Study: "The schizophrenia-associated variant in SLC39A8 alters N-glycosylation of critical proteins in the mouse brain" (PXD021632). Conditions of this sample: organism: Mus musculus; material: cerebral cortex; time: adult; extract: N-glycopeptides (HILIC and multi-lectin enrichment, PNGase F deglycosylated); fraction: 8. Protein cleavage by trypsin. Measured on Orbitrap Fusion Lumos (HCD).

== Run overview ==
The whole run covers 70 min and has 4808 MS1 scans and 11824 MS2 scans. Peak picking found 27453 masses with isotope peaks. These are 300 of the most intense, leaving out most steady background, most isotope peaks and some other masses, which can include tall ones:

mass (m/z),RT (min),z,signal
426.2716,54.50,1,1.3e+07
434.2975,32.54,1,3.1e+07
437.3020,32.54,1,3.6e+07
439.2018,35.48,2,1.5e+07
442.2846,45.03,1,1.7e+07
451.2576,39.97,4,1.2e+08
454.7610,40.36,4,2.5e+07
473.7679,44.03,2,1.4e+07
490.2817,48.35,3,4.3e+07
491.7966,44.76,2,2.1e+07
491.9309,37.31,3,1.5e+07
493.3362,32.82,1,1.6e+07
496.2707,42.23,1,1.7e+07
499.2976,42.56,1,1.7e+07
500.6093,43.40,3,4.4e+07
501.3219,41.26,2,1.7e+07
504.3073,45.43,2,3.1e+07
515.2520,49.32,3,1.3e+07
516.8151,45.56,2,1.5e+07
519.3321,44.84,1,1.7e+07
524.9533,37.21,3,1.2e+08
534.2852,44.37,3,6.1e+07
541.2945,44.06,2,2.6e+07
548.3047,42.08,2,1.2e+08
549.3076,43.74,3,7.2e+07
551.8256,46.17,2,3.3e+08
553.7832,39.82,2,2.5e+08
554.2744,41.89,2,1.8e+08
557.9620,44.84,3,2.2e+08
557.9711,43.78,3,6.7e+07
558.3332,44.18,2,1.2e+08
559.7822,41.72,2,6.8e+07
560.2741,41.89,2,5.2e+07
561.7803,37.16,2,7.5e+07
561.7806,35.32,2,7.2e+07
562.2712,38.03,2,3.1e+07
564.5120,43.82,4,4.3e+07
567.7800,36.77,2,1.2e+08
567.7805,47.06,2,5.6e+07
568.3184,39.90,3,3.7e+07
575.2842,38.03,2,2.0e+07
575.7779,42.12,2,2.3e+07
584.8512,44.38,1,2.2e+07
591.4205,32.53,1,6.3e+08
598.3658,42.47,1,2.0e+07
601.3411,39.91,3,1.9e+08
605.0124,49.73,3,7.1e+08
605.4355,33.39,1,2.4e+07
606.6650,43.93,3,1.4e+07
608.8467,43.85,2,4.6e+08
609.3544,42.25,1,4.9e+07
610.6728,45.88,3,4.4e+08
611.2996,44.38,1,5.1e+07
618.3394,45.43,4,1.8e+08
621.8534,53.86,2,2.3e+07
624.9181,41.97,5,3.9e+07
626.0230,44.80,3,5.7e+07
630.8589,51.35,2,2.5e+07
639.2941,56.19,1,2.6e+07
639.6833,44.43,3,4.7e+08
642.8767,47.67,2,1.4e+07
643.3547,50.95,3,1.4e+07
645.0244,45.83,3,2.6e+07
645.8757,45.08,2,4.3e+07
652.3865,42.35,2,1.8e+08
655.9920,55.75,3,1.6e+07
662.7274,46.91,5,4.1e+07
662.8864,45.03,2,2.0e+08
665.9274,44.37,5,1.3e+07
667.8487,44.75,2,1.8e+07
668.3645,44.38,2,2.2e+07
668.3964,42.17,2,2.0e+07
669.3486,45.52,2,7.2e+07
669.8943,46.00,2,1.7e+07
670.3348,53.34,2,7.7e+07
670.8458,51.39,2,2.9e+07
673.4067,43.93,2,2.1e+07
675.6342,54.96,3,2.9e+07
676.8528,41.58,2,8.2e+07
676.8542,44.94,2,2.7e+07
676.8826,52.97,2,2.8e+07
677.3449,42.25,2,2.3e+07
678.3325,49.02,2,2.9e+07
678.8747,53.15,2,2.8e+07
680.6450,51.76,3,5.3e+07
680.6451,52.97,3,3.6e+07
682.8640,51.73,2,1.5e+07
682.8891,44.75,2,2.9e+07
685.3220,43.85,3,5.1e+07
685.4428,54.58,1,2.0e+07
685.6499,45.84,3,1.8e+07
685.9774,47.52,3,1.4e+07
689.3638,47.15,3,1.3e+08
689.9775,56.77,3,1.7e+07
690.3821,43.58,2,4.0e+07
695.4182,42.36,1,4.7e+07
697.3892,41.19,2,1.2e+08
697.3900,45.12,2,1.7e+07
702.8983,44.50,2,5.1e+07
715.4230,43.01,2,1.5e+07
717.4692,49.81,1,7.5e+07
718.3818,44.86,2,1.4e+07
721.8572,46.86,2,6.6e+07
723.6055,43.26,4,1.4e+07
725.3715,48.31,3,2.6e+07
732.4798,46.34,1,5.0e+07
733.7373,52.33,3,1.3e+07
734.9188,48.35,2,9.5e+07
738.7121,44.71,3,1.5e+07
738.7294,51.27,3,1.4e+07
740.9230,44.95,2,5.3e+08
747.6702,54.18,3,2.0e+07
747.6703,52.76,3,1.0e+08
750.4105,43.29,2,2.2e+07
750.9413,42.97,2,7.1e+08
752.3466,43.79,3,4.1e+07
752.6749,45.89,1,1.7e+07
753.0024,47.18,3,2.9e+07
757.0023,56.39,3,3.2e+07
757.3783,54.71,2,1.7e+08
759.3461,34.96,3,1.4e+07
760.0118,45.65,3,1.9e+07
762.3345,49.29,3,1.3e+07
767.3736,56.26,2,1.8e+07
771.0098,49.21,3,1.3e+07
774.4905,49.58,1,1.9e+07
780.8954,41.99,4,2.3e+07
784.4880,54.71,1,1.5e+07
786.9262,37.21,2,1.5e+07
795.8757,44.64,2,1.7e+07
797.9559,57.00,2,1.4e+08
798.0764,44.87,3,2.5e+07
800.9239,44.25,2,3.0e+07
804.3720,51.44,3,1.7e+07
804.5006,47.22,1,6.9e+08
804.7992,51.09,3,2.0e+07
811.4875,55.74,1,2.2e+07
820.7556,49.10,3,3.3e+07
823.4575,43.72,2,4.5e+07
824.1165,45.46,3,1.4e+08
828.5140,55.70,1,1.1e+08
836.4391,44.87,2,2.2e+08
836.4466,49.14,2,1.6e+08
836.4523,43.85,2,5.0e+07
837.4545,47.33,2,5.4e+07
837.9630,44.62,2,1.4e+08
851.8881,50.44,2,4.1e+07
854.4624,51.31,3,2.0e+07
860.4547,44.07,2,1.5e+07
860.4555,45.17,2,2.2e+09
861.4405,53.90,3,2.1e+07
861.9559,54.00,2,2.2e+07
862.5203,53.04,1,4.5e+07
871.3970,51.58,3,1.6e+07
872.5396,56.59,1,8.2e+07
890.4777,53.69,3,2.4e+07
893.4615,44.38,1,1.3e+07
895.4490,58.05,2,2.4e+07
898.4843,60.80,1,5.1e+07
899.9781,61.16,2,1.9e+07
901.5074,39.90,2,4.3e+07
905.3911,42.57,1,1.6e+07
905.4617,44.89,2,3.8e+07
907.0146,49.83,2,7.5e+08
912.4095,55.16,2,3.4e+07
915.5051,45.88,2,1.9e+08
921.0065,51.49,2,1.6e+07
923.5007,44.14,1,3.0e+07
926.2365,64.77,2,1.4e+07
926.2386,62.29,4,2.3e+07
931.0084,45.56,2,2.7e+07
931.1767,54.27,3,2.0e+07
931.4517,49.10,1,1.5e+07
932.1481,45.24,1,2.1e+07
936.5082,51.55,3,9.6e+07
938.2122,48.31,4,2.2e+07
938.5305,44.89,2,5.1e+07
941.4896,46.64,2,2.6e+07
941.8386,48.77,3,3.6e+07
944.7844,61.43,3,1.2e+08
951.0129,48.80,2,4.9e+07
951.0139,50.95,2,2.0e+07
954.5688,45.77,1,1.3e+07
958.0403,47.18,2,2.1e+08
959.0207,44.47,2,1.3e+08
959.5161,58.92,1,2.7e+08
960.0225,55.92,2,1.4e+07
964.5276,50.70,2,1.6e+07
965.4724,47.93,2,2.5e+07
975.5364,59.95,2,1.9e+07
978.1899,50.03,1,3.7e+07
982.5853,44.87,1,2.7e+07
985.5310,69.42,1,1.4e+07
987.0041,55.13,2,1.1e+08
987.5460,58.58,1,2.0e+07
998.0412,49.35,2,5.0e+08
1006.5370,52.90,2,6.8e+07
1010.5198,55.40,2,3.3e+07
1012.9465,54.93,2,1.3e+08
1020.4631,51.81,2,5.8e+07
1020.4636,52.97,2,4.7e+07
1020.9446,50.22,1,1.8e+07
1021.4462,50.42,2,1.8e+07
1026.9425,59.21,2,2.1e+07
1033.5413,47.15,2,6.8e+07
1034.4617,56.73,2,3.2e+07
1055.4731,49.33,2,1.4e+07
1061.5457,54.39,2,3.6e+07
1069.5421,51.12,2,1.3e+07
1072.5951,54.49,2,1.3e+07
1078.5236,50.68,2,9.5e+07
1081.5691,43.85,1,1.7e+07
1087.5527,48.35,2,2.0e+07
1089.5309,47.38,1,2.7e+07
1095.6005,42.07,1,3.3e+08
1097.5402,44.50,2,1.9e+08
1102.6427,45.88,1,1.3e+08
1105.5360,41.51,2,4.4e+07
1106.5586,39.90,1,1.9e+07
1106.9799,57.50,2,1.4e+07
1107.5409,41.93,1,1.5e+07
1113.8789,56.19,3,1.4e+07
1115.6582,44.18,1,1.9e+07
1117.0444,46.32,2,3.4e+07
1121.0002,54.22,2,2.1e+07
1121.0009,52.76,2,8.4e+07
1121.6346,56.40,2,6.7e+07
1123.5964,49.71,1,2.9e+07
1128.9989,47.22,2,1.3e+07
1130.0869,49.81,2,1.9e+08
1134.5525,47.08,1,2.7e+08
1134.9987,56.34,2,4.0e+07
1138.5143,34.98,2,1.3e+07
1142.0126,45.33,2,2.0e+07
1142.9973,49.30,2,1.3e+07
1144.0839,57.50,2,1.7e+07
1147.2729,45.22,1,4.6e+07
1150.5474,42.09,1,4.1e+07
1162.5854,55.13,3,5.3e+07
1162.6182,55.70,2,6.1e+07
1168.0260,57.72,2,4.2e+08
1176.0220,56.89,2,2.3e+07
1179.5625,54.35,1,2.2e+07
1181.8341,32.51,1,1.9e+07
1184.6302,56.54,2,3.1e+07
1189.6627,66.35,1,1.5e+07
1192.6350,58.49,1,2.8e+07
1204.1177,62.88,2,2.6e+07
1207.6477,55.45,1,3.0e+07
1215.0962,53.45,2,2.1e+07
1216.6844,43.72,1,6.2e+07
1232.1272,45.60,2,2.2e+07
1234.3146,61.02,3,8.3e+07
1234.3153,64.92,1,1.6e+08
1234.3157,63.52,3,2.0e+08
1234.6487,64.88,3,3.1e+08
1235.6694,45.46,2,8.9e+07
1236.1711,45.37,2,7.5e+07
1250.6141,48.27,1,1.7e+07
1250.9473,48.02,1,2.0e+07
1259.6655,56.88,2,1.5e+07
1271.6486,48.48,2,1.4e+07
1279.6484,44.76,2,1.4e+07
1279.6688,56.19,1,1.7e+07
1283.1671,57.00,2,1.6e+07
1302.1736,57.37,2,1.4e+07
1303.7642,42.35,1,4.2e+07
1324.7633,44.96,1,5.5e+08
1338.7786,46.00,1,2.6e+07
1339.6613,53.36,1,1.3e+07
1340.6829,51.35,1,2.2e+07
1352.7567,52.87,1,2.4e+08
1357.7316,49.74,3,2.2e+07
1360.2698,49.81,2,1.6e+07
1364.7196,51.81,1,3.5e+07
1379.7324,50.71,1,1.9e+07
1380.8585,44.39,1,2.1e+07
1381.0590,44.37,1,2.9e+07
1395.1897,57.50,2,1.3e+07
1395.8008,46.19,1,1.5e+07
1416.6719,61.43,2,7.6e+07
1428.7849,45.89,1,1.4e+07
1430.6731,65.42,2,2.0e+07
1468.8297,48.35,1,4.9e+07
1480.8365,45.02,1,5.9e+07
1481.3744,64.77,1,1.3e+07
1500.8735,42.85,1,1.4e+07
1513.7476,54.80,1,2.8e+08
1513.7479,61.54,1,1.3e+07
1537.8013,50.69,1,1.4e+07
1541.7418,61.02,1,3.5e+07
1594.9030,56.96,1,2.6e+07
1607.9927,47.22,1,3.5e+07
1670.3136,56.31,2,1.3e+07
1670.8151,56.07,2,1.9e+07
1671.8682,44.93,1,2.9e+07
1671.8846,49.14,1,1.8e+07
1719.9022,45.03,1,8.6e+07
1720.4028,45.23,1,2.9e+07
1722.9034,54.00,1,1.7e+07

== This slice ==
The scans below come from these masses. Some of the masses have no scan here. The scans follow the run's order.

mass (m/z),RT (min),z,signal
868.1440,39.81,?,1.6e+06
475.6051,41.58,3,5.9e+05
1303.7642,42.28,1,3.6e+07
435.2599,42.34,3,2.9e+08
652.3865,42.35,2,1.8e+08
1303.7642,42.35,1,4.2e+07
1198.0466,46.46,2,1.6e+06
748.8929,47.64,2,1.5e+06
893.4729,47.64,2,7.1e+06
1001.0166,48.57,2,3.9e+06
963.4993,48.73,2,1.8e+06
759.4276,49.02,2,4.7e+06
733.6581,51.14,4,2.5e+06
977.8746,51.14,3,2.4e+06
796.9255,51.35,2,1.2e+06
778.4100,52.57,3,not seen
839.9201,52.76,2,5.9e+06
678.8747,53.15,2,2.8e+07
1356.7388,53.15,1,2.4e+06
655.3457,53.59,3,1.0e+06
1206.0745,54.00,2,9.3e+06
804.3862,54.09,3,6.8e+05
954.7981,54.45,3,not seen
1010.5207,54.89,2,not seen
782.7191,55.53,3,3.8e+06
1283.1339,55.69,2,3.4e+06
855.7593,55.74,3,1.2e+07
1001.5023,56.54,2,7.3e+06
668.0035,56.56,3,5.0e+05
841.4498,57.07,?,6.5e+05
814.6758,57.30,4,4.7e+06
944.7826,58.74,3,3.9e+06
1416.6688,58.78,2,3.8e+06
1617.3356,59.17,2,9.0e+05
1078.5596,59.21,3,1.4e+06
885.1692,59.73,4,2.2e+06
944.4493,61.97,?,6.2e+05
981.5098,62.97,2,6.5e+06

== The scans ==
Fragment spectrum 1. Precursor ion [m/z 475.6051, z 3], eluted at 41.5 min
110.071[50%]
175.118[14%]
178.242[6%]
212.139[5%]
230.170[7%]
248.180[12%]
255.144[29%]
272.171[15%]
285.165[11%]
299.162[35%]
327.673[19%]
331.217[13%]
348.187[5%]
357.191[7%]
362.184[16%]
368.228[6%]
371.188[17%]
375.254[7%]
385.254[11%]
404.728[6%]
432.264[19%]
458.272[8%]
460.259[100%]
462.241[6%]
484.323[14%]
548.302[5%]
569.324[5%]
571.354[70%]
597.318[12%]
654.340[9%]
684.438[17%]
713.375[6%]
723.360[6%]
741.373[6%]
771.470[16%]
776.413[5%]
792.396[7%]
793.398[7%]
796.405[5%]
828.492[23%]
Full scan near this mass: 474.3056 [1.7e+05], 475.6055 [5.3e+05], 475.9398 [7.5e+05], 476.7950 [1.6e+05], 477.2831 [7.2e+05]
Fragment assignments:
mz,ion
175.118,y(1)
272.171,y(2)
385.254,y(3)
484.323,y(4)
571.354,y(5)
684.438,y(6)
771.470,y(7)
828.492,y(8)
331.217,b(1)
460.259,b(2)
597.318,b(3)
299.162,b(3)(2+)
654.340,b(4)
327.673,b(4)(2+)
741.373,b(5)
371.188,b(5)(2+)
255.144,y(2)-NH3
368.228,y(3)-NH3
723.360,b(5)-H2O
362.184,b(5)-H2O(2+)
462.241,b(7)-H2O(2+)
432.264,a(2)
569.324,a(3)
713.375,a(5)
110.071,immonium H
230.170,tag ion
Best match: (tmt)-TEHGSISVLPR
Probability correct: 0.99

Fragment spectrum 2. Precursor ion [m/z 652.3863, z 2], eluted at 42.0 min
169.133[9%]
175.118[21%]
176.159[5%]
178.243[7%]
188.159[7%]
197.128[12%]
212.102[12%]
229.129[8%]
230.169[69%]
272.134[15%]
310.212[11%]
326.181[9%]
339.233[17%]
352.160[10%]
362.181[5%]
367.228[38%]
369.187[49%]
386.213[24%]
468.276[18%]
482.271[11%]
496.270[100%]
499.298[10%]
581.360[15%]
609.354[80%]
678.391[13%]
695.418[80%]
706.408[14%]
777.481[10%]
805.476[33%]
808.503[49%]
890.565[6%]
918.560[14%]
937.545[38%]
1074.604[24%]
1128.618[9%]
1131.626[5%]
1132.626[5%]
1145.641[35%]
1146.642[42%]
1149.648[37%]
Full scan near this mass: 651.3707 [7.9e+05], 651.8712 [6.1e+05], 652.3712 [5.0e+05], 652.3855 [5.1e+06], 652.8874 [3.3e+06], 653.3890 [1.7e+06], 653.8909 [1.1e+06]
Fragment assignments:
mz,ion
175.118,y(1)
386.213,y(3)
499.298,y(4)
695.418,y(6)
808.503,y(7)
937.545,y(8)
367.228,b(1)
496.270,b(2)
609.354,b(3)
706.408,b(4)
805.476,b(5)
918.560,b(6)
272.134,y(2)-NH3
369.187,y(3)-NH3
482.271,y(4)-NH3
678.391,y(6)-NH3
339.233,a(1)
468.276,a(2)
581.360,a(3)
777.481,a(5)
890.565,a(6)
169.133,internal-PV-CO
197.128,internal-PV
212.102,internal-PN
310.212,internal-IPV
230.169,tag ion
Best match: (tmt)-HEIPVLPNR
Probability correct: 0.99

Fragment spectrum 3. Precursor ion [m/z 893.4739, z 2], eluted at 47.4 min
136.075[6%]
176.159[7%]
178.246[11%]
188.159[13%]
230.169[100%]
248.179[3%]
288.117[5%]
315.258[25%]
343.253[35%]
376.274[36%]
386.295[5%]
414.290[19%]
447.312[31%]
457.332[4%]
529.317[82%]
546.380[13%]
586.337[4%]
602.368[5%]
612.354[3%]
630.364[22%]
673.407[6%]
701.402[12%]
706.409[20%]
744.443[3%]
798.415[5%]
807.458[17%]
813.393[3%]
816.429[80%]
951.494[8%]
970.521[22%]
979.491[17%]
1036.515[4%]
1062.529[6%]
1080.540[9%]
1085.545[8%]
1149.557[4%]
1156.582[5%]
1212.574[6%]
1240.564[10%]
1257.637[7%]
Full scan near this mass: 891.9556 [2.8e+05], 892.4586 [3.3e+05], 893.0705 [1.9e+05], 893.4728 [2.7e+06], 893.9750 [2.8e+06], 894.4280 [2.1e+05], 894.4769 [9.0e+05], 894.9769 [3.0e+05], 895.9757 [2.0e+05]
Fragment assignments:
mz,ion
376.274,y(1)
447.312,y(2)
546.380,y(3)
706.409,y(4)
807.458,y(5)
970.521,y(6)
1085.545,y(7)
1156.582,y(8)
1257.637,y(9)
343.253,b(1)
414.290,b(2)
529.317,b(3)
630.364,b(4)
701.402,b(5)
816.429,b(6)
979.491,b(7)
1080.540,b(8)
1240.564,b(9)
612.354,b(4)-H2O
798.415,b(6)-H2O
1062.529,b(8)-H2O
315.258,a(1)
386.295,a(2)
602.368,a(4)
673.407,a(5)
951.494,a(7)
1212.574,a(9)
288.117,internal-ADT
136.075,immonium Y
230.169,tag ion
Best match: (tmt)-LADTAN(deam)YTC(cam)VAK(tmt)
Probability correct: 0.99

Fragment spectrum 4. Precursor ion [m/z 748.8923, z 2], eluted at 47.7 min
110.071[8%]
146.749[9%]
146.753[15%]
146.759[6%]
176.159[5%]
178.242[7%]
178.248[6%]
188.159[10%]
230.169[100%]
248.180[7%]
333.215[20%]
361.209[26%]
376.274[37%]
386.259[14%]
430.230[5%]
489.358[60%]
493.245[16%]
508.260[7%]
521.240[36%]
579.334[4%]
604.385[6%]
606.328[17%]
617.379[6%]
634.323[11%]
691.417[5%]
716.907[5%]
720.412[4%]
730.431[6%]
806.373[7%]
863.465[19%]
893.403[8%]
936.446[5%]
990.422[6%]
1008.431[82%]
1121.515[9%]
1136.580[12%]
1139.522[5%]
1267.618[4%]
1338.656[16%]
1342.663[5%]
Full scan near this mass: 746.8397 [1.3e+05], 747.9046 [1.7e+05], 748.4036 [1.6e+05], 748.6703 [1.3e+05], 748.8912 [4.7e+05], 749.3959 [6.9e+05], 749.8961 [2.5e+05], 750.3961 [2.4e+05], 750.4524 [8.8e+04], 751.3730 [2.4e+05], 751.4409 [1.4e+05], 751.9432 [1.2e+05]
Fragment assignments:
mz,ion
376.274,y(1)
489.358,y(2)
604.385,y(3)
691.417,y(4)
863.465,y(6)
1136.580,y(8)
361.209,b(1)
521.240,b(2)
634.323,b(3)
806.373,b(5)
893.403,b(6)
1008.431,b(7)
1121.515,b(8)
730.431,y(5)-H2O
990.422,b(7)-H2O
333.215,a(1)
493.245,a(2)
606.328,a(3)
230.169,tag ion
Best match: (tmt)-MC(cam)LN(deam)GSDIK(tmt)
Probability correct: 0.95

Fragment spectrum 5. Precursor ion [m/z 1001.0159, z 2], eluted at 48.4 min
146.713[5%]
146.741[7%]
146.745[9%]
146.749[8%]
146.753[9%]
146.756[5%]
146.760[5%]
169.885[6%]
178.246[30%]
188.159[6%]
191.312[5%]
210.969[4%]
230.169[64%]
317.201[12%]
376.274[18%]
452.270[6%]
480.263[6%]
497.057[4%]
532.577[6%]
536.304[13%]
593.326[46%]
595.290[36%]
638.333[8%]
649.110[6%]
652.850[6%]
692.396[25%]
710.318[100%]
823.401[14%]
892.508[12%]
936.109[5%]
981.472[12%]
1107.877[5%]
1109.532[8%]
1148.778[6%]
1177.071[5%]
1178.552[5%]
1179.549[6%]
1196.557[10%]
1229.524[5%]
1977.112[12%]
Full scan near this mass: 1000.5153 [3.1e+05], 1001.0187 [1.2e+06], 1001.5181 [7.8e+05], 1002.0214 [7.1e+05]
Fragment assignments:
mz,ion
376.274,y(1)
536.304,y(2)
593.326,y(3)
692.396,y(4)
892.508,y(6)
317.201,b(1)
480.263,b(2)
595.290,b(3)
710.318,b(4)
823.401,b(5)
981.472,b(7)
1109.532,b(8)
1196.557,b(9)
1178.552,b(9)-H2O
452.270,a(2)
230.169,tag ion
1179.549,b(9)-H2O isotope
Best match: (tmt)-SYDN(deam)ITGQSIVGC(cam)K(tmt)
Probability correct: 0.99

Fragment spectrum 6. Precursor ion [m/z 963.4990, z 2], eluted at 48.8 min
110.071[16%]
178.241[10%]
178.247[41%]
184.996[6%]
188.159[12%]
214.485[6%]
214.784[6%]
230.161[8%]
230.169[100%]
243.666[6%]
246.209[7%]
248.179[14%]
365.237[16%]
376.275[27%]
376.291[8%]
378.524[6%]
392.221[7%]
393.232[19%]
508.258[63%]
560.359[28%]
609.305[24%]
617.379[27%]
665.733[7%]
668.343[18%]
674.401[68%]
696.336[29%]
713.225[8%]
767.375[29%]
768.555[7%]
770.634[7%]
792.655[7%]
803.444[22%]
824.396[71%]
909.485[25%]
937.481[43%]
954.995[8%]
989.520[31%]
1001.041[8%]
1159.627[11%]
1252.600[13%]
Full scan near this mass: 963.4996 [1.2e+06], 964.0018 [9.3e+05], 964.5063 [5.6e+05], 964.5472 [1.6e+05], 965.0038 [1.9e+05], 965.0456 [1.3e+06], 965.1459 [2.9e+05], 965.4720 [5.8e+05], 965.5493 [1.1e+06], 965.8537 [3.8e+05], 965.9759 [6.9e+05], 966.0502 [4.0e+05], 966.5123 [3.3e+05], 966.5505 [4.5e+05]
Fragment assignments:
mz,ion
376.275,y(1)
560.359,y(3)
617.379,y(4)
674.401,y(5)
803.444,y(6)
989.520,y(7)
1159.627,y(9)
393.232,b(1)
508.258,b(2)
609.305,b(3)
696.336,b(4)
767.375,b(5)
824.396,b(6)
937.481,b(7)
1252.600,b(9)
365.237,a(1)
668.343,a(4)
909.485,a(7)
954.995,precursor-NH3(2+)
230.169,tag ion
Best match: (tmt)-YN(deam)TSAGIWEGGPSK(tmt)
Probability correct: 0.99

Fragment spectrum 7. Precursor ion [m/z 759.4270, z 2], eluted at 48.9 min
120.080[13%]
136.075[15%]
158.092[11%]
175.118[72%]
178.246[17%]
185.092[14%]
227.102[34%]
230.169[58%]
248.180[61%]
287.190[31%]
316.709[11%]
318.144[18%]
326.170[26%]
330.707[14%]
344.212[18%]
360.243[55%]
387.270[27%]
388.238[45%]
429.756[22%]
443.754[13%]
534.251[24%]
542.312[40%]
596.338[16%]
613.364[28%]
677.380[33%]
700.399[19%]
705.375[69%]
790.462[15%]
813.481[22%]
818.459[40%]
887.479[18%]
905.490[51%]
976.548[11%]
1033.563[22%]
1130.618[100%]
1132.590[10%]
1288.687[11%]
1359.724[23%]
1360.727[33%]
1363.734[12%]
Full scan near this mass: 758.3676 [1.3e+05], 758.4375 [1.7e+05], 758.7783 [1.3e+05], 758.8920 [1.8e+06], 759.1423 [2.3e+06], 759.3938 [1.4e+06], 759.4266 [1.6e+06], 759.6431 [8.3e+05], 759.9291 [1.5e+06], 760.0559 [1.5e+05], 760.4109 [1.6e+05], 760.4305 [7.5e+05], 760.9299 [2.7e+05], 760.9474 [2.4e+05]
Fragment assignments:
mz,ion
175.118,y(1)
387.270,y(3)
613.364,y(5)
700.399,y(6)
813.481,y(7)
976.548,y(8)
1033.563,y(9)
1130.618,y(10)
287.190,b(1)
388.238,b(2)
542.312,b(4)
705.375,b(5)
818.459,b(6)
905.490,b(7)
158.092,y(1)-NH3
596.338,y(5)-NH3
887.479,b(7)-H2O
360.243,a(2)
677.380,a(5)
790.462,a(6)
185.092,internal-SP
227.102,internal-PE
318.144,internal-PGY
326.170,internal-PEV
136.075,immonium Y
230.169,tag ion
Best match: (tmt)-GTPGYLSPEVLR
Probability correct: 0.99

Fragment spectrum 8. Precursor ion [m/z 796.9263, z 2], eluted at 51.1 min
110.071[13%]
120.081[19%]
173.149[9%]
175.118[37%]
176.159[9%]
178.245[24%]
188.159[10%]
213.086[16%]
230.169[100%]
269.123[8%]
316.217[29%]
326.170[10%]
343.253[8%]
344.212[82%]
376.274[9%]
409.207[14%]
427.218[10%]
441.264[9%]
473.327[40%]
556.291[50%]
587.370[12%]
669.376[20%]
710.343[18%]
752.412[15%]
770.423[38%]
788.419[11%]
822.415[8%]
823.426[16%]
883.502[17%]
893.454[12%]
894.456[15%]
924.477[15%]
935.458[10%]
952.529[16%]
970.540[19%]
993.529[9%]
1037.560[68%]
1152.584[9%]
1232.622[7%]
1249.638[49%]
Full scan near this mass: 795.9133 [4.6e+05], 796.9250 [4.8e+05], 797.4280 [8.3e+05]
Fragment assignments:
mz,ion
175.118,y(1)
710.343,y(6)
823.426,y(7)
924.477,y(8)
1037.560,y(9)
1152.584,y(10)
1249.638,y(11)
344.212,b(1)
441.264,b(2)
556.291,b(3)
669.376,b(4)
770.423,b(5)
883.502,b(6)
970.540,b(7)
1232.622,y(11)-NH3
752.412,b(5)-H2O
952.529,b(7)-H2O
316.217,a(1)
788.419,precursor-NH3(2+)
213.086,internal-PN(deam)
326.170,internal-PN(deam)L
427.218,internal-PN(deam)LT
120.081,immonium F
230.169,tag ion
Best match: (tmt)-NPN(deam)LTISFTAER
Probability correct: 0.99

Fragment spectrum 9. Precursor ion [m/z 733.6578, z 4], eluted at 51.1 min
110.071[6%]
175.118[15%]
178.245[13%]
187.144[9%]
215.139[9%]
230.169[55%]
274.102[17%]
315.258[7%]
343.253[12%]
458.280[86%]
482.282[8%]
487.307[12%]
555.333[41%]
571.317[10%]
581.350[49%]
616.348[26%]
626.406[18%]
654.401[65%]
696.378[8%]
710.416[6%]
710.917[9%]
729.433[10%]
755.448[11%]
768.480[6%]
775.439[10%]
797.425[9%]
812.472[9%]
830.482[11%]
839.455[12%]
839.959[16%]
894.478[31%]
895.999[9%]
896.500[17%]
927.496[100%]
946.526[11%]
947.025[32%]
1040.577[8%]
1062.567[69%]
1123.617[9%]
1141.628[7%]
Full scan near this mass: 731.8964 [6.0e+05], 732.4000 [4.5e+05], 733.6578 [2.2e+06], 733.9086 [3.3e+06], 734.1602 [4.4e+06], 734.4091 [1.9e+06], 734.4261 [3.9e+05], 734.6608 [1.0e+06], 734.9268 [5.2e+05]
Fragment assignments:
mz,ion
175.118,y(1)
482.282,y(4)
581.350,y(5)
696.378,y(6)
797.425,y(7)
894.478,y(8)
1062.567,y(10)
710.416,y(11)(2+)
839.455,y(13)(2+)
895.999,y(14)(2+)
946.526,y(15)(2+)
343.253,b(1)
458.280,b(2)
555.333,b(3)
654.401,b(4)
755.448,b(5)
812.472,b(6)
927.496,b(7)
1040.577,b(8)
1141.628,b(9)
1123.617,b(9)-H2O
315.258,a(1)
626.406,a(4)
187.144,internal-IT-CO
215.139,internal-IT
274.102,internal-TGN(deam)
487.307,internal-EK(tmt)
616.348,internal-EEK(tmt)
729.433,internal-LEEK(tmt)
110.071,immonium H
230.169,tag ion
710.917,y(11)(2+) isotope
839.959,y(13)(2+) isotope
896.500,y(14)(2+) isotope
Best match: (tmt)-IDPVTGN(deam)ITLEEK(tmt)PAPTDVGLHR
Probability correct: 0.98

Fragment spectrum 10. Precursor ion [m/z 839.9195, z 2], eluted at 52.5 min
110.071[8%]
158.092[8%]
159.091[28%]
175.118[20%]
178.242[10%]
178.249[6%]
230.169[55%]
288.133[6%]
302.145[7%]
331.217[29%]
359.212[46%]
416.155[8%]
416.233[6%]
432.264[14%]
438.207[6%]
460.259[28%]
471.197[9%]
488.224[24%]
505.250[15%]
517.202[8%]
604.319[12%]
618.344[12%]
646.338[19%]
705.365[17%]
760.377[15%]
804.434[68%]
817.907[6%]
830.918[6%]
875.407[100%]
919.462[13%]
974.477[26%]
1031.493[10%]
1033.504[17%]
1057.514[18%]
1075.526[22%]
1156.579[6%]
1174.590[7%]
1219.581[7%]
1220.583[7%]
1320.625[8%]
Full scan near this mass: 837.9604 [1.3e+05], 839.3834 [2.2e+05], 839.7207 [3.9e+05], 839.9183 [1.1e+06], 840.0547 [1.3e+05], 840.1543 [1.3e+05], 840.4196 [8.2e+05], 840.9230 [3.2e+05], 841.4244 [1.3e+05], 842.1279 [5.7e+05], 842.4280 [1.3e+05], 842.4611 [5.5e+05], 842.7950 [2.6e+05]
Fragment assignments:
mz,ion
175.118,y(1)
505.250,y(4)
604.319,y(5)
705.365,y(6)
804.434,y(7)
919.462,y(8)
1033.504,y(9)
1219.581,y(10)
1320.625,y(11)
359.212,b(1)
460.259,b(2)
646.338,b(3)
760.377,b(4)
875.407,b(5)
974.477,b(6)
1075.526,b(7)
1174.590,b(8)
158.092,y(1)-NH3
302.145,y(3)-NH3
488.224,y(4)-NH3
1057.514,b(7)-H2O
1156.579,b(8)-H2O
331.217,a(1)
432.264,a(2)
618.344,a(3)
830.918,precursor-H2O(2+)
288.133,internal-TW
416.155,internal-WNN(deam)
517.202,internal-TWNN(deam)
159.091,immonium W
230.169,tag ion
1220.583,y(10) isotope
Best match: (tmt)-ETWNN(deam)VTVWGSR
Probability correct: 0.99

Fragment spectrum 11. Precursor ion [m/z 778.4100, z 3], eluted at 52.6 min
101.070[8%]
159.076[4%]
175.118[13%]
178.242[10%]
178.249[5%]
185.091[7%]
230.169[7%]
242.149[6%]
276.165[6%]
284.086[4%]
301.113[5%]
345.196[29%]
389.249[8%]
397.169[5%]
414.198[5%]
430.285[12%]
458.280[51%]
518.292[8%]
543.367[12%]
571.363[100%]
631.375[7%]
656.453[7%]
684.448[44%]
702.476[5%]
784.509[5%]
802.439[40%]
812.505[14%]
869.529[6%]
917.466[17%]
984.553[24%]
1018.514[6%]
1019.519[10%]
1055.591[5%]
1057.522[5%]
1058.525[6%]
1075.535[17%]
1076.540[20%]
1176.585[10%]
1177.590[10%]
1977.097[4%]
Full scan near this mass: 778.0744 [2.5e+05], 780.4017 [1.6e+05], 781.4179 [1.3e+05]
Fragment assignments:
mz,ion
175.118,y(1)
276.165,y(2)
389.249,y(3)
518.292,y(4)
631.375,y(5)
802.439,y(7)
917.466,y(8)
1018.514,y(9)
1075.535,y(10)
1176.585,y(11)
345.196,b(1)
458.280,b(2)
571.363,b(3)
684.448,b(4)
812.505,b(5)
869.529,b(6)
984.553,b(7)
1055.591,b(8)
1057.522,y(10)-H2O
430.285,a(2)
543.367,a(3)
656.453,a(4)
784.509,a(5)
159.076,internal-TG
242.149,internal-LQ
301.113,internal-QGD
414.198,internal-LQGD
101.070,immonium Q
230.169,tag ion
1019.519,y(9) isotope
1058.525,y(10)-H2O isotope
1076.540,y(10) isotope
1177.590,y(11) isotope
Best match: (tmt)-DLILQGDATTGTDGNLELTR selected as M+1
Probability correct: 0.99

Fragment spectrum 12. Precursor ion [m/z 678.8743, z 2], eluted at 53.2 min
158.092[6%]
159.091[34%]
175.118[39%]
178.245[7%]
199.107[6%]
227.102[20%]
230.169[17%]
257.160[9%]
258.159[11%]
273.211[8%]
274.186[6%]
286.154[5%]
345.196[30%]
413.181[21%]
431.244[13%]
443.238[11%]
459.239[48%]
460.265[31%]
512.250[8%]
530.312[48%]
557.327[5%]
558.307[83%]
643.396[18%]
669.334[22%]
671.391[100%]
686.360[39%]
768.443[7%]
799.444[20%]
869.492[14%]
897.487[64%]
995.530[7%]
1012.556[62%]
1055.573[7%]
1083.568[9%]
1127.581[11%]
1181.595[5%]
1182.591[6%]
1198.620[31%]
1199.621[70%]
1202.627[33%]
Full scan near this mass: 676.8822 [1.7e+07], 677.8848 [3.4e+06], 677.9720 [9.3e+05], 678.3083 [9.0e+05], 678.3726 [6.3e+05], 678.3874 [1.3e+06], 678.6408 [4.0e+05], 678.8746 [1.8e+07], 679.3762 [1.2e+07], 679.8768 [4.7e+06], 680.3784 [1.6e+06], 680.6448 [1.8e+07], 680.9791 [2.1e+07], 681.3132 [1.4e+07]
Fragment assignments:
mz,ion
175.118,y(1)
274.186,y(2)
460.265,y(3)
686.360,y(5)
799.444,y(6)
1012.556,y(8)
345.196,b(1)
459.239,b(2)
558.307,b(3)
671.391,b(4)
768.443,b(5)
897.487,b(6)
1083.568,b(7)
158.092,y(1)-NH3
257.160,y(2)-NH3
443.238,y(3)-NH3
286.154,y(4)-H2O(2+)
669.334,y(5)-NH3
995.530,y(8)-NH3
431.244,a(2)
530.312,a(3)
643.396,a(4)
869.492,a(6)
1055.573,a(7)
199.107,internal-PE-CO
227.102,internal-PE
413.181,internal-PEW
512.250,internal-PEWV
159.091,immonium W
230.169,tag ion
Best match: (tmt)-DNVLPEWVR
Probability correct: 0.99

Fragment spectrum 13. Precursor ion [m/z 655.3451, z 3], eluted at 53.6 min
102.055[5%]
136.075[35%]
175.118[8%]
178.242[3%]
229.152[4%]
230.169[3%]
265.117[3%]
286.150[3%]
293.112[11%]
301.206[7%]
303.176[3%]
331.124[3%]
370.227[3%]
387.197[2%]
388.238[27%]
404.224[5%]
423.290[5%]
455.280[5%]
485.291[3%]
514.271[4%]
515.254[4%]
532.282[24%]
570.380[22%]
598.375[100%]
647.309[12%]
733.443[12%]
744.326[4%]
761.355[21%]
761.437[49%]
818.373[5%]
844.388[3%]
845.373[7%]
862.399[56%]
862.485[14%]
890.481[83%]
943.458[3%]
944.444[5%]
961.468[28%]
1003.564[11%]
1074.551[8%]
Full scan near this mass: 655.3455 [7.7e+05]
Fragment assignments:
mz,ion
175.118,y(1)
303.176,y(2)
404.224,y(3)
532.282,y(4)
647.309,y(5)
761.355,y(6)
862.399,y(7)
961.468,y(8)
1074.551,y(9)
301.206,b(1)
388.238,b(2)
485.291,b(3)
598.375,b(4)
761.437,b(5)
890.481,b(6)
1003.564,b(7)
286.150,y(2)-NH3
387.197,y(3)-NH3
514.271,y(4)-H2O
515.254,y(4)-NH3
744.326,y(6)-NH3
844.388,y(7)-H2O
845.373,y(7)-NH3
943.458,y(8)-H2O
944.444,y(8)-NH3
370.227,b(2)-H2O
570.380,a(4)
733.443,a(5)
862.485,a(6)
265.117,internal-YE-CO
293.112,internal-YE
331.124,internal-TNN(deam)
102.055,immonium E
136.075,immonium Y
230.169,tag ion
Best match: (tmt)-ASPIYELVTNN(deam)QTQR
Probability correct: 0.99

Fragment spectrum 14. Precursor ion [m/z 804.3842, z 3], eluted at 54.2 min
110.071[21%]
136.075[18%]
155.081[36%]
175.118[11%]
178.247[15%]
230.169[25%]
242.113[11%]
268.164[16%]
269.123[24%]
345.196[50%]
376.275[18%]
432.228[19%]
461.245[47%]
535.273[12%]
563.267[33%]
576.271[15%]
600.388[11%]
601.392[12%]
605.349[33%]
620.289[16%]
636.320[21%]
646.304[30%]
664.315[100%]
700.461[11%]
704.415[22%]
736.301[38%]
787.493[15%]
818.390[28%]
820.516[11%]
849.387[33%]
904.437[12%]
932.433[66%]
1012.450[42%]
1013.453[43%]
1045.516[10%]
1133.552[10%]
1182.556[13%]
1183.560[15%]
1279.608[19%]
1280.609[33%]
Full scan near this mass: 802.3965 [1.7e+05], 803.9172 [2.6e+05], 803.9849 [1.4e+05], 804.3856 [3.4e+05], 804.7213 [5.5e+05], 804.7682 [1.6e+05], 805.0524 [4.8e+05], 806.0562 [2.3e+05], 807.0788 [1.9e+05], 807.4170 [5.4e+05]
Fragment assignments:
mz,ion
175.118,y(1)
461.245,y(4)
576.271,y(5)
736.301,y(6)
849.387,y(7)
1012.450,y(8)
1182.556,y(10)
1279.608,y(11)
345.196,b(1)
432.228,b(2)
563.267,b(3)
664.315,b(4)
818.390,b(6)
932.433,b(7)
1045.516,b(8)
646.304,b(4)-H2O
535.273,a(3)
636.320,a(4)
904.437,a(7)
155.081,internal-PG
242.113,internal-SPG
268.164,internal-PGI
269.123,internal-PGN
136.075,immonium Y
230.169,tag ion
1013.453,y(8) isotope
1183.560,y(10) isotope
Best match: (tmt)-N(deam)SMTPGNLSPGIYLC(cam)N(deam)ATNR
Probability correct: 0.95

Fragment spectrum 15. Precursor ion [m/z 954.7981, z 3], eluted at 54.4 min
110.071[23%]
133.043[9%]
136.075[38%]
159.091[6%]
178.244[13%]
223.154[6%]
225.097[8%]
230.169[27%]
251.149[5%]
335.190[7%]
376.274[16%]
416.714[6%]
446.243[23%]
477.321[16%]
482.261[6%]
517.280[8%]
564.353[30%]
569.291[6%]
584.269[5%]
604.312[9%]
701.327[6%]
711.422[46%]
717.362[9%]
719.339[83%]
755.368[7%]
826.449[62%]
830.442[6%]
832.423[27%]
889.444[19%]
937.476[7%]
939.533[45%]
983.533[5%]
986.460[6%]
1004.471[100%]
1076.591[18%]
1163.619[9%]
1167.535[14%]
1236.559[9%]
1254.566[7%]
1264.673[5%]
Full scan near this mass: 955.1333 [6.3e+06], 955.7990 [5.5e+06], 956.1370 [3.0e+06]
Fragment assignments:
mz,ion
376.274,y(1)
477.321,y(2)
564.353,y(3)
711.422,y(4)
826.449,y(5)
939.533,y(6)
1076.591,y(7)
1163.619,y(8)
1264.673,y(9)
446.243,b(2)
517.280,b(3)
604.312,b(4)
719.339,b(5)
832.423,b(6)
889.444,b(7)
1004.471,b(8)
1167.535,b(9)
1254.566,b(10)
701.327,b(5)-H2O
986.460,b(8)-H2O
1236.559,b(10)-H2O
223.154,internal-HL-CO
225.097,internal-SH
251.149,internal-HL
110.071,immonium H
133.043,immonium C(cam)
136.075,immonium Y
230.169,tag ion
Best match: (tmt)-TN(deam)ASDLGN(deam)YSC(cam)LATSHLDFSTK(tmt)
Probability correct: 0.98

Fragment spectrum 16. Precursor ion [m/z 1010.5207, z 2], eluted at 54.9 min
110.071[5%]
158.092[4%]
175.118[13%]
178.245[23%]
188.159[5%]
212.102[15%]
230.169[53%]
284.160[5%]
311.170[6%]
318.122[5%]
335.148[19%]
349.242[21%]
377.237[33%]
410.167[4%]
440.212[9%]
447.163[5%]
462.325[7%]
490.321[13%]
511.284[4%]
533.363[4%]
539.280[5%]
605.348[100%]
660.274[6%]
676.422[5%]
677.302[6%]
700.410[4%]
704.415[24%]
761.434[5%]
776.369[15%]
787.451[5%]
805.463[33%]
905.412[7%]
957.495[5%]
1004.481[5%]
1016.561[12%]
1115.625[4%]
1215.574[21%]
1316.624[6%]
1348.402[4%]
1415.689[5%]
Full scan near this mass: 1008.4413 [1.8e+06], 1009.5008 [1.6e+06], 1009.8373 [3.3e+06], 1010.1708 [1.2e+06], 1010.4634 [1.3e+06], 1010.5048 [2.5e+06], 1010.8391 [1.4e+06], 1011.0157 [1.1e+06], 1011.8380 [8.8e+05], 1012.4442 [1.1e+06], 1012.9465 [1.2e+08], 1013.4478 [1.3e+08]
Fragment assignments:
mz,ion
175.118,y(1)
335.148,y(2)
677.302,y(5)
776.369,y(6)
905.412,y(7)
1004.481,y(8)
1215.574,y(10)
1316.624,y(11)
1415.689,y(12)
377.237,b(1)
490.321,b(2)
605.348,b(3)
704.415,b(4)
805.463,b(5)
1016.561,b(7)
1115.625,b(8)
158.092,y(1)-NH3
318.122,y(2)-NH3
447.163,y(3)-NH3
660.274,y(5)-NH3
787.451,b(5)-H2O
349.242,a(1)
462.325,a(2)
676.422,a(4)
212.102,internal-PN
311.170,internal-PNV
440.212,internal-PNVE
539.280,internal-PNVEV
230.169,tag ion
Best match: (tmt)-FLN(deam)VTPNVEVNVEC(cam)R
Probability correct: 0.99

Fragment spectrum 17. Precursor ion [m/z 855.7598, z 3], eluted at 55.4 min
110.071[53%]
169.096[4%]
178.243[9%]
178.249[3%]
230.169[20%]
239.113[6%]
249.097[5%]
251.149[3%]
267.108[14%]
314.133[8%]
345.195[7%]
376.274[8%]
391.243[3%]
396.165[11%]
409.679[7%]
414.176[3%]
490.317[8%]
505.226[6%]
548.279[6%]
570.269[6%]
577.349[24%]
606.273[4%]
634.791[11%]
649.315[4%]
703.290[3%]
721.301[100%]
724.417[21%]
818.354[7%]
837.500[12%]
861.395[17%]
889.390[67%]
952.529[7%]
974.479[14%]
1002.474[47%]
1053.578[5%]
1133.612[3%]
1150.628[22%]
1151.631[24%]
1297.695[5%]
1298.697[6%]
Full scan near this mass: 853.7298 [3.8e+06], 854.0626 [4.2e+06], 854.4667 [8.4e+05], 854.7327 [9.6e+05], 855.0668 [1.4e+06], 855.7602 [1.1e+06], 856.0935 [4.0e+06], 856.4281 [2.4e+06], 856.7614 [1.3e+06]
Fragment assignments:
mz,ion
376.274,y(1)
490.317,y(2)
577.349,y(3)
724.417,y(4)
837.500,y(5)
952.529,y(6)
1053.578,y(7)
1150.628,y(8)
1297.695,y(9)
345.195,b(1)
505.226,b(2)
606.273,b(3)
721.301,b(4)
818.354,b(5)
889.390,b(6)
1002.474,b(7)
570.269,b(8)(2+)
634.791,b(9)(2+)
703.290,b(4)-H2O
861.395,a(6)
974.479,a(7)
169.096,internal-PA
239.113,internal-HE-CO
249.097,internal-HE-H2O
251.149,internal-IH
267.108,internal-HE
314.133,internal-TDP
396.165,internal-HEF-H2O
414.176,internal-HEF
548.279,internal-PAIHE
110.071,immonium H
230.169,tag ion
1151.631,y(8) isotope
1298.697,y(9) isotope
Best match: (tmt)-N(deam)C(cam)TDPAIHEFPTDLFSNK(tmt)
Probability correct: 0.99

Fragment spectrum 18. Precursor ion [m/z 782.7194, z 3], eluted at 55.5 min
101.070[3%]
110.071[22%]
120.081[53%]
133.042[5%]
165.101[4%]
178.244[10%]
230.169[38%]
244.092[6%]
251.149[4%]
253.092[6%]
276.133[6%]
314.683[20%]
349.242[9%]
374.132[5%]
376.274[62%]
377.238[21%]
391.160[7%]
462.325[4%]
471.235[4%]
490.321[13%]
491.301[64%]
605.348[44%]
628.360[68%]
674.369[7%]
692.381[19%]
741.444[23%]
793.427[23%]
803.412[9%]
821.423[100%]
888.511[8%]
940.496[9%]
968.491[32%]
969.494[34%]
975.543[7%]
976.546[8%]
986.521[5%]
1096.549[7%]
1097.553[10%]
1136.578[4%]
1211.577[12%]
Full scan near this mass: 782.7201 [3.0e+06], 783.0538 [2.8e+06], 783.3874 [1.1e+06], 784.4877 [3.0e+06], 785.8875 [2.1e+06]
Fragment assignments:
mz,ion
376.274,y(1)
491.301,y(2)
628.360,y(3)
314.683,y(3)(2+)
741.444,y(4)
888.511,y(5)
975.543,y(6)
377.238,b(1)
490.321,b(2)
605.348,b(3)
692.381,b(4)
821.423,b(5)
968.491,b(6)
1096.549,b(7)
1211.577,b(8)
674.369,b(4)-H2O
803.412,b(5)-H2O
349.242,a(1)
462.325,a(2)
793.427,a(5)
940.496,a(6)
244.092,internal-QN(deam)
251.149,internal-LH
253.092,internal-HN(deam)
276.133,internal-FQ
391.160,internal-FQN(deam)
101.070,immonium Q
110.071,immonium H
120.081,immonium F
133.042,immonium C(cam)
230.169,tag ion
969.494,b(6) isotope
976.546,y(6) isotope
Best match: (tmt)-FIDSEFQN(deam)C(cam)SFLHN(deam)K(tmt)
Probability correct: 0.90
Other contenders: (tmt)-FIDSEFQ(deam)NC(cam)SFLHN(deam)K(tmt), probability 0.10

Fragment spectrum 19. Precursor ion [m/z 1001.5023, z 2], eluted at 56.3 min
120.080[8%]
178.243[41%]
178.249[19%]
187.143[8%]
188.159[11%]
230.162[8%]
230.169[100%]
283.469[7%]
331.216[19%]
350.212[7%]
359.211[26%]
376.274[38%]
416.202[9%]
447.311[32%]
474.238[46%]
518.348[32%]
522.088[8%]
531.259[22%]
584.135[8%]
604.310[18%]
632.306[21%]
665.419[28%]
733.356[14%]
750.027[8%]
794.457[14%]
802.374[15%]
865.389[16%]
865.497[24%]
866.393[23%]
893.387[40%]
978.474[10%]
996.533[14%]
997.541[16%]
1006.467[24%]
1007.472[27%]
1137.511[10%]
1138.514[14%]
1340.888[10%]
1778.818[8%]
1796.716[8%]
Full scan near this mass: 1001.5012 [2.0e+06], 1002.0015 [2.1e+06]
Fragment assignments:
mz,ion
376.274,y(1)
447.311,y(2)
518.348,y(3)
665.419,y(4)
794.457,y(5)
865.497,y(6)
996.533,y(7)
359.211,b(1)
474.238,b(2)
531.259,b(3)
632.306,b(4)
733.356,b(5)
893.387,b(6)
1006.467,b(7)
1137.511,b(8)
331.216,a(1)
604.310,a(4)
865.389,a(6)
978.474,a(7)
120.080,immonium F
230.169,tag ion
997.541,y(7) isotope
1007.472,b(7) isotope
Best match: (tmt)-EN(deam)GTTC(cam)LMAEFAAK(tmt)
Probability correct: 0.99

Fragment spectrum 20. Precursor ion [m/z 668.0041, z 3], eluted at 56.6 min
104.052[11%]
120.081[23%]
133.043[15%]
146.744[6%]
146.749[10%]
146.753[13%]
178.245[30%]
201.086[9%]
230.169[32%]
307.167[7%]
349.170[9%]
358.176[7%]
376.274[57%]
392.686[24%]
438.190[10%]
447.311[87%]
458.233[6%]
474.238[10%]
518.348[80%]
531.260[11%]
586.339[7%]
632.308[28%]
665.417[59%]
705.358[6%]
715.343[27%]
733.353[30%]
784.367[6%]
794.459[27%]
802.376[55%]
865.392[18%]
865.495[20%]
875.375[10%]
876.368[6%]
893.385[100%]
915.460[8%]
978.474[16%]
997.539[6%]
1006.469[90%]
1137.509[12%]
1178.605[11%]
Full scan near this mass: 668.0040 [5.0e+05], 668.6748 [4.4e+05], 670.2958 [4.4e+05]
Same neutral mass as scan 19, at another charge and at about the same time. The peaks in common include that scan's b(7), b(8), y(1), y(2), y(3), y(4), y(5) and y(6).
Fragment assignments:
mz,ion
376.274,y(1)
447.311,y(2)
518.348,y(3)
665.417,y(4)
794.459,y(5)
865.495,y(6)
474.238,b(2)
531.260,b(3)
632.308,b(4)
733.353,b(5)
893.385,b(6)
1006.469,b(7)
1137.509,b(8)
715.343,b(5)-H2O
875.375,b(6)-H2O
705.358,a(5)
865.392,a(6)
978.474,a(7)
201.086,internal-AE
104.052,immonium M
120.081,immonium F
133.043,immonium C(cam)
230.169,tag ion
876.368,b(6)-H2O isotope
Best match: (tmt)-EN(deam)GTTC(cam)LMAEFAAK(tmt)
Probability correct: 0.98

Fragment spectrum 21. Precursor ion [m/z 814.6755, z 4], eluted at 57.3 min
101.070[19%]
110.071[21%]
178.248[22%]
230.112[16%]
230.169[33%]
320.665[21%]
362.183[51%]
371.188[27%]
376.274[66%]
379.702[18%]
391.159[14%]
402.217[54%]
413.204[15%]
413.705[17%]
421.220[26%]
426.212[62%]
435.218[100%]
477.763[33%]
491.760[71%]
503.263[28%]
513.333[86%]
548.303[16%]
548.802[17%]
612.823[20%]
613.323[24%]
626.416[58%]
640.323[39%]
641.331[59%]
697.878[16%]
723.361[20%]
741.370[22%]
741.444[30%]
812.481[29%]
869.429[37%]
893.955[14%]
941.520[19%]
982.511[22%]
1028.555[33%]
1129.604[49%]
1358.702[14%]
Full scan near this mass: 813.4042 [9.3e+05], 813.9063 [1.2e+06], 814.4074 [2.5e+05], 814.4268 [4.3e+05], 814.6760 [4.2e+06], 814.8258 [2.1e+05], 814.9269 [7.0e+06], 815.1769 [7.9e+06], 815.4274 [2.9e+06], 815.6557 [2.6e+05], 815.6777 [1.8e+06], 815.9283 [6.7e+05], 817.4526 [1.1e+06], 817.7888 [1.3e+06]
Fragment assignments:
mz,ion
376.274,y(1)
513.333,y(2)
626.416,y(3)
741.444,y(4)
812.481,y(5)
941.520,y(6)
1028.555,y(7)
1129.604,y(8)
1358.702,y(10)
402.217,b(2)
503.263,b(3)
640.323,b(4)
320.665,b(4)(2+)
741.370,b(5)
371.188,b(5)(2+)
869.429,b(6)
435.218,b(6)(2+)
982.511,b(7)
491.760,b(7)(2+)
548.303,b(8)(2+)
612.823,b(9)(2+)
641.331,b(10)(2+)
697.878,b(11)(2+)
723.361,b(5)-H2O
362.183,b(5)-H2O(2+)
426.212,b(6)-H2O(2+)
230.112,internal-TQ
391.159,internal-QFN(deam)
101.070,immonium Q
110.071,immonium H
230.169,tag ion
548.802,b(8)(2+) isotope
613.323,b(9)(2+) isotope
Best match: (tmt)-GDTHTQILEGLQFN(deam)LTQTSEADIHK(tmt)
Probability correct: 0.75
Other contenders: (tmt)-GDTHTQILEGLQ(deam)FNLTQTSEADIHK(tmt), probability 0.10; (tmt)-GDTHTQILEGLQFNLTQTSEADIHK(tmt) selected as M+1, probability 0.10

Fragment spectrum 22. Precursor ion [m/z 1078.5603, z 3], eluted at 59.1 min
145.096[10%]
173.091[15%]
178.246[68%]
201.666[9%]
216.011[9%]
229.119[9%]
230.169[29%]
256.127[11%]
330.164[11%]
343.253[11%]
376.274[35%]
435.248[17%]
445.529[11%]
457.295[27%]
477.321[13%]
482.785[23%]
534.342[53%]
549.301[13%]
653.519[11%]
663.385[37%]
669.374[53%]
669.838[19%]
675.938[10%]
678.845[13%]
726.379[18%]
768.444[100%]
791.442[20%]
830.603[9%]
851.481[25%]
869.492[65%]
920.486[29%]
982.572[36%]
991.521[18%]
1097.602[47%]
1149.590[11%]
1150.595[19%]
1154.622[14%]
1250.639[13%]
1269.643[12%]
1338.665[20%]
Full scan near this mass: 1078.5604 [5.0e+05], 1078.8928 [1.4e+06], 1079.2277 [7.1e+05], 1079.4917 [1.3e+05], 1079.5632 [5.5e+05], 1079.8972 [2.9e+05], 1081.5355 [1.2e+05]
Fragment assignments:
mz,ion
376.274,y(1)
477.321,y(2)
534.342,y(3)
663.385,y(4)
791.442,y(5)
920.486,y(6)
991.521,y(7)
1149.590,y(9)
1250.639,y(10)
343.253,b(1)
457.295,b(2)
669.374,b(4)
768.444,b(5)
869.492,b(6)
982.572,b(7)
1097.602,b(8)
1154.622,b(9)
1269.643,b(10)
851.481,b(6)-H2O
1338.665,b(11)-H2O
145.096,internal-AT-CO
173.091,internal-AT
229.119,internal-LD
330.164,internal-TLD
230.169,tag ion
Best match: (tmt)-LNPN(deam)VTLDGDSLVATATATASAEQEGTK(tmt)
Probability correct: 0.95

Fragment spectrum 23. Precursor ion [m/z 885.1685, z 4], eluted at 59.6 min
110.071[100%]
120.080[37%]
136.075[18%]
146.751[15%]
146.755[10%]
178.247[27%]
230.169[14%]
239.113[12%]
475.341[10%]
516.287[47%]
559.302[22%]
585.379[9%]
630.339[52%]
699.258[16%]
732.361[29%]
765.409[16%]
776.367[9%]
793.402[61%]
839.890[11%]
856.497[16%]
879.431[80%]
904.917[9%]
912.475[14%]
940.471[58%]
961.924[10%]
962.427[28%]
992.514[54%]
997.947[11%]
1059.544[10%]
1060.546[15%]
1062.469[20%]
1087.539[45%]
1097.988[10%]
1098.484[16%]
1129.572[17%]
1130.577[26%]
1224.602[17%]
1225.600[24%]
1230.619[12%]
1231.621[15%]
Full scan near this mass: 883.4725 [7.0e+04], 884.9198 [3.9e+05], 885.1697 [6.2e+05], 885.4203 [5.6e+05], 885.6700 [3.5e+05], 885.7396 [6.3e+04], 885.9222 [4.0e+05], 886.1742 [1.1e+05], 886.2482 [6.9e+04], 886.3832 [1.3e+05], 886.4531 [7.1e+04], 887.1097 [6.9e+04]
Fragment assignments:
mz,ion
516.287,y(4)
732.361,y(6)
879.431,y(7)
992.514,y(8)
1129.572,y(9)
1230.619,y(10)
559.302,b(4)
630.339,b(5)
793.402,b(6)
940.471,b(7)
1087.539,b(8)
1224.602,b(9)
962.427,b(15)(2+)
997.947,b(16)(2+)
1062.469,b(17)(2+)
1097.988,b(18)(2+)
765.409,a(6)
912.475,a(7)
1059.544,a(8)
239.113,internal-TH
110.071,immonium H
120.080,immonium F
136.075,immonium Y
230.169,tag ion
1098.484,b(18)(2+) isotope
1225.600,b(9) isotope
1231.621,y(10) isotope
Best match: (tmt)-AGNSAYFFHPDN(deam)QEDAEAITHLFTDVQNR
Probability correct: 0.55
Other contenders: (tmt)-AGNSAYFFHPDNQEDAEAITHLFTDVQNR selected as M+1, probability 0.25; (tmt)-AGNSAYFFHPDNQ(deam)EDAEAITHLFTDVQNR, probability 0.05

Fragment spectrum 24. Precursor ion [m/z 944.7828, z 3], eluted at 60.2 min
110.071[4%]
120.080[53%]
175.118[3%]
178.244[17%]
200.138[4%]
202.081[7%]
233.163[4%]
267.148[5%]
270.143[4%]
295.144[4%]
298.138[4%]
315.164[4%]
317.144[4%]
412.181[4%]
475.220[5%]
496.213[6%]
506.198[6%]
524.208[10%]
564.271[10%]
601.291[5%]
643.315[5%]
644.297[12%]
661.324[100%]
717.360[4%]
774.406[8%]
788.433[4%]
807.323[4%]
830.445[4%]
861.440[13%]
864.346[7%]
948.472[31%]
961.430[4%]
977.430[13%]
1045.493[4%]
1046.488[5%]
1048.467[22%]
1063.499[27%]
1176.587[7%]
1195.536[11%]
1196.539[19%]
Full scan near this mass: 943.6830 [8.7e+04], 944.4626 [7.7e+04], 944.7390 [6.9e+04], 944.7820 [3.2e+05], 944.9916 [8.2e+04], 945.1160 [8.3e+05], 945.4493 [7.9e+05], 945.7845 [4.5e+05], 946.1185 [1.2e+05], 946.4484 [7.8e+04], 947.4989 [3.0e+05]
Fragment assignments:
mz,ion
175.118,y(1)
564.271,y(6)
661.324,y(7)
774.406,y(8)
861.440,y(9)
948.472,y(10)
1063.499,y(11)
1176.587,y(12)
524.208,b(5)
807.323,b(8)
864.346,b(9)
977.430,b(10)
1048.467,b(11)
1195.536,b(12)
643.315,y(7)-H2O
644.297,y(7)-NH3
1045.493,y(11)-H2O
506.198,b(5)-H2O
496.213,a(5)
202.081,internal-SN
267.148,internal-FF-CO
295.144,internal-FF
315.164,internal-ISN
110.071,immonium H
120.080,immonium F
1046.488,y(11)-H2O isotope
Best match: SPDSHPADGIAFFISNIDSSIPSGSTGR
Probability correct: 0.99

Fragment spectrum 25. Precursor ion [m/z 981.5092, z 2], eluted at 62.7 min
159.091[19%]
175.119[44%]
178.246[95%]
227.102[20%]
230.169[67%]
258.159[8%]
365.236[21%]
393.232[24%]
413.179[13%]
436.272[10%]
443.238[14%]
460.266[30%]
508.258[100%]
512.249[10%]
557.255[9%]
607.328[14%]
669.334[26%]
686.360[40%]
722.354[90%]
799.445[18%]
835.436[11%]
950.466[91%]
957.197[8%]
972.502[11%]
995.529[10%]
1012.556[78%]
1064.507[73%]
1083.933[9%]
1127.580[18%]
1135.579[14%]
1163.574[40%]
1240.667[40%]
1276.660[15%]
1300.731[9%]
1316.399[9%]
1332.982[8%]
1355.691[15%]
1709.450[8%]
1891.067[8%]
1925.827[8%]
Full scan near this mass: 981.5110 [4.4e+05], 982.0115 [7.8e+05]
Compared with scan 12, this peptide measures about 605.27 Da heavier. Shared peaks include that scan's y(1), y(3), y(5), y(6) and y(8). Moved by the same mass: scan 12's b(1) to 950.466 (b(6) here), b(2) to 1064.507 (b(7) here), b(3) to 1163.574 (b(8) here), b(4) to 1276.660 (b(9) here).
Fragment assignments:
mz,ion
175.119,y(1)
460.266,y(3)
686.360,y(5)
799.445,y(6)
1012.556,y(8)
1127.580,y(9)
1240.667,y(10)
1355.691,y(11)
393.232,b(1)
508.258,b(2)
607.328,b(3)
722.354,b(4)
835.436,b(5)
950.466,b(6)
1064.507,b(7)
1163.574,b(8)
1276.660,b(9)
443.238,y(3)-NH3
669.334,y(5)-NH3
995.529,y(8)-NH3
365.236,a(1)
1135.579,a(8)
972.502,precursor-H2O(2+)
227.102,internal-PE
413.179,internal-PEW
512.249,internal-PEWV
159.091,immonium W
230.169,tag ion
Best match: (tmt)-YDVDLDNVLPEWVR
Probability correct: 0.99

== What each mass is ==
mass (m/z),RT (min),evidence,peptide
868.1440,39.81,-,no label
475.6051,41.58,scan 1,(tmt)-TEHGSISVLPR
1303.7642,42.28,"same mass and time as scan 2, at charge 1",(tmt)-HEIPVLPNR
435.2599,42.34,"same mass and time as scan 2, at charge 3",(tmt)-HEIPVLPNR
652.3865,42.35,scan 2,(tmt)-HEIPVLPNR
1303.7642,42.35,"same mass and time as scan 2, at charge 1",(tmt)-HEIPVLPNR
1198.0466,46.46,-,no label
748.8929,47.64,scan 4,(tmt)-MC(cam)LN(deam)GSDIK(tmt)
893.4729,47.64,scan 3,(tmt)-LADTAN(deam)YTC(cam)VAK(tmt)
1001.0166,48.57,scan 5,(tmt)-SYDN(deam)ITGQSIVGC(cam)K(tmt)
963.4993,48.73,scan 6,(tmt)-YN(deam)TSAGIWEGGPSK(tmt)
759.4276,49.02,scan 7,(tmt)-GTPGYLSPEVLR
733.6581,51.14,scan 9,(tmt)-IDPVTGN(deam)ITLEEK(tmt)PAPTDVGLHR
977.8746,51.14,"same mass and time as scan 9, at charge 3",(tmt)-IDPVTGN(deam)ITLEEK(tmt)PAPTDVGLHR
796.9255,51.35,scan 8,(tmt)-NPN(deam)LTISFTAER
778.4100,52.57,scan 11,(tmt)-DLILQGDATTGTDGNLELTR selected as M+1
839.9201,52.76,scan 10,(tmt)-ETWNN(deam)VTVWGSR
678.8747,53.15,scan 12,(tmt)-DNVLPEWVR
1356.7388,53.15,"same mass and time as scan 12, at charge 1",(tmt)-DNVLPEWVR
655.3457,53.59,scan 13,(tmt)-ASPIYELVTNN(deam)QTQR
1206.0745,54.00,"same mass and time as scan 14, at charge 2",(tmt)-N(deam)SMTPGNLSPGIYLC(cam)N(deam)ATNR
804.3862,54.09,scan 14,(tmt)-N(deam)SMTPGNLSPGIYLC(cam)N(deam)ATNR
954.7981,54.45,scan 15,(tmt)-TN(deam)ASDLGN(deam)YSC(cam)LATSHLDFSTK(tmt)
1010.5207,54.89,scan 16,(tmt)-FLN(deam)VTPNVEVNVEC(cam)R
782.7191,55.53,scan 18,(tmt)-FIDSEFQN(deam)C(cam)SFLHN(deam)K(tmt) (site uncertain)
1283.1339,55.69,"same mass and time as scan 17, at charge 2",(tmt)-N(deam)C(cam)TDPAIHEFPTDLFSNK(tmt)
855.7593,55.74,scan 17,(tmt)-N(deam)C(cam)TDPAIHEFPTDLFSNK(tmt)
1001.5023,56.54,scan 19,(tmt)-EN(deam)GTTC(cam)LMAEFAAK(tmt)
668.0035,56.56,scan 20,(tmt)-EN(deam)GTTC(cam)LMAEFAAK(tmt)
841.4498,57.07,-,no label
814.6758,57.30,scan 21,(tmt)-GDTHTQILEGLQFN(deam)LTQTSEADIHK(tmt) (modification uncertain)
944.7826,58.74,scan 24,SPDSHPADGIAFFISNIDSSIPSGSTGR
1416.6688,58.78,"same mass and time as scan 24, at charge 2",SPDSHPADGIAFFISNIDSSIPSGSTGR
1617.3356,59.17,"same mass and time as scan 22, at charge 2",(tmt)-LNPN(deam)VTLDGDSLVATATATASAEQEGTK(tmt)
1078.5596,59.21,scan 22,(tmt)-LNPN(deam)VTLDGDSLVATATATASAEQEGTK(tmt)
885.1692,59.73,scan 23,(tmt)-AGNSAYFFHPDN(deam)QEDAEAITHLFTDVQNR (uncertain)
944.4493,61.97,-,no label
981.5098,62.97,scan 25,(tmt)-YDVDLDNVLPEWVR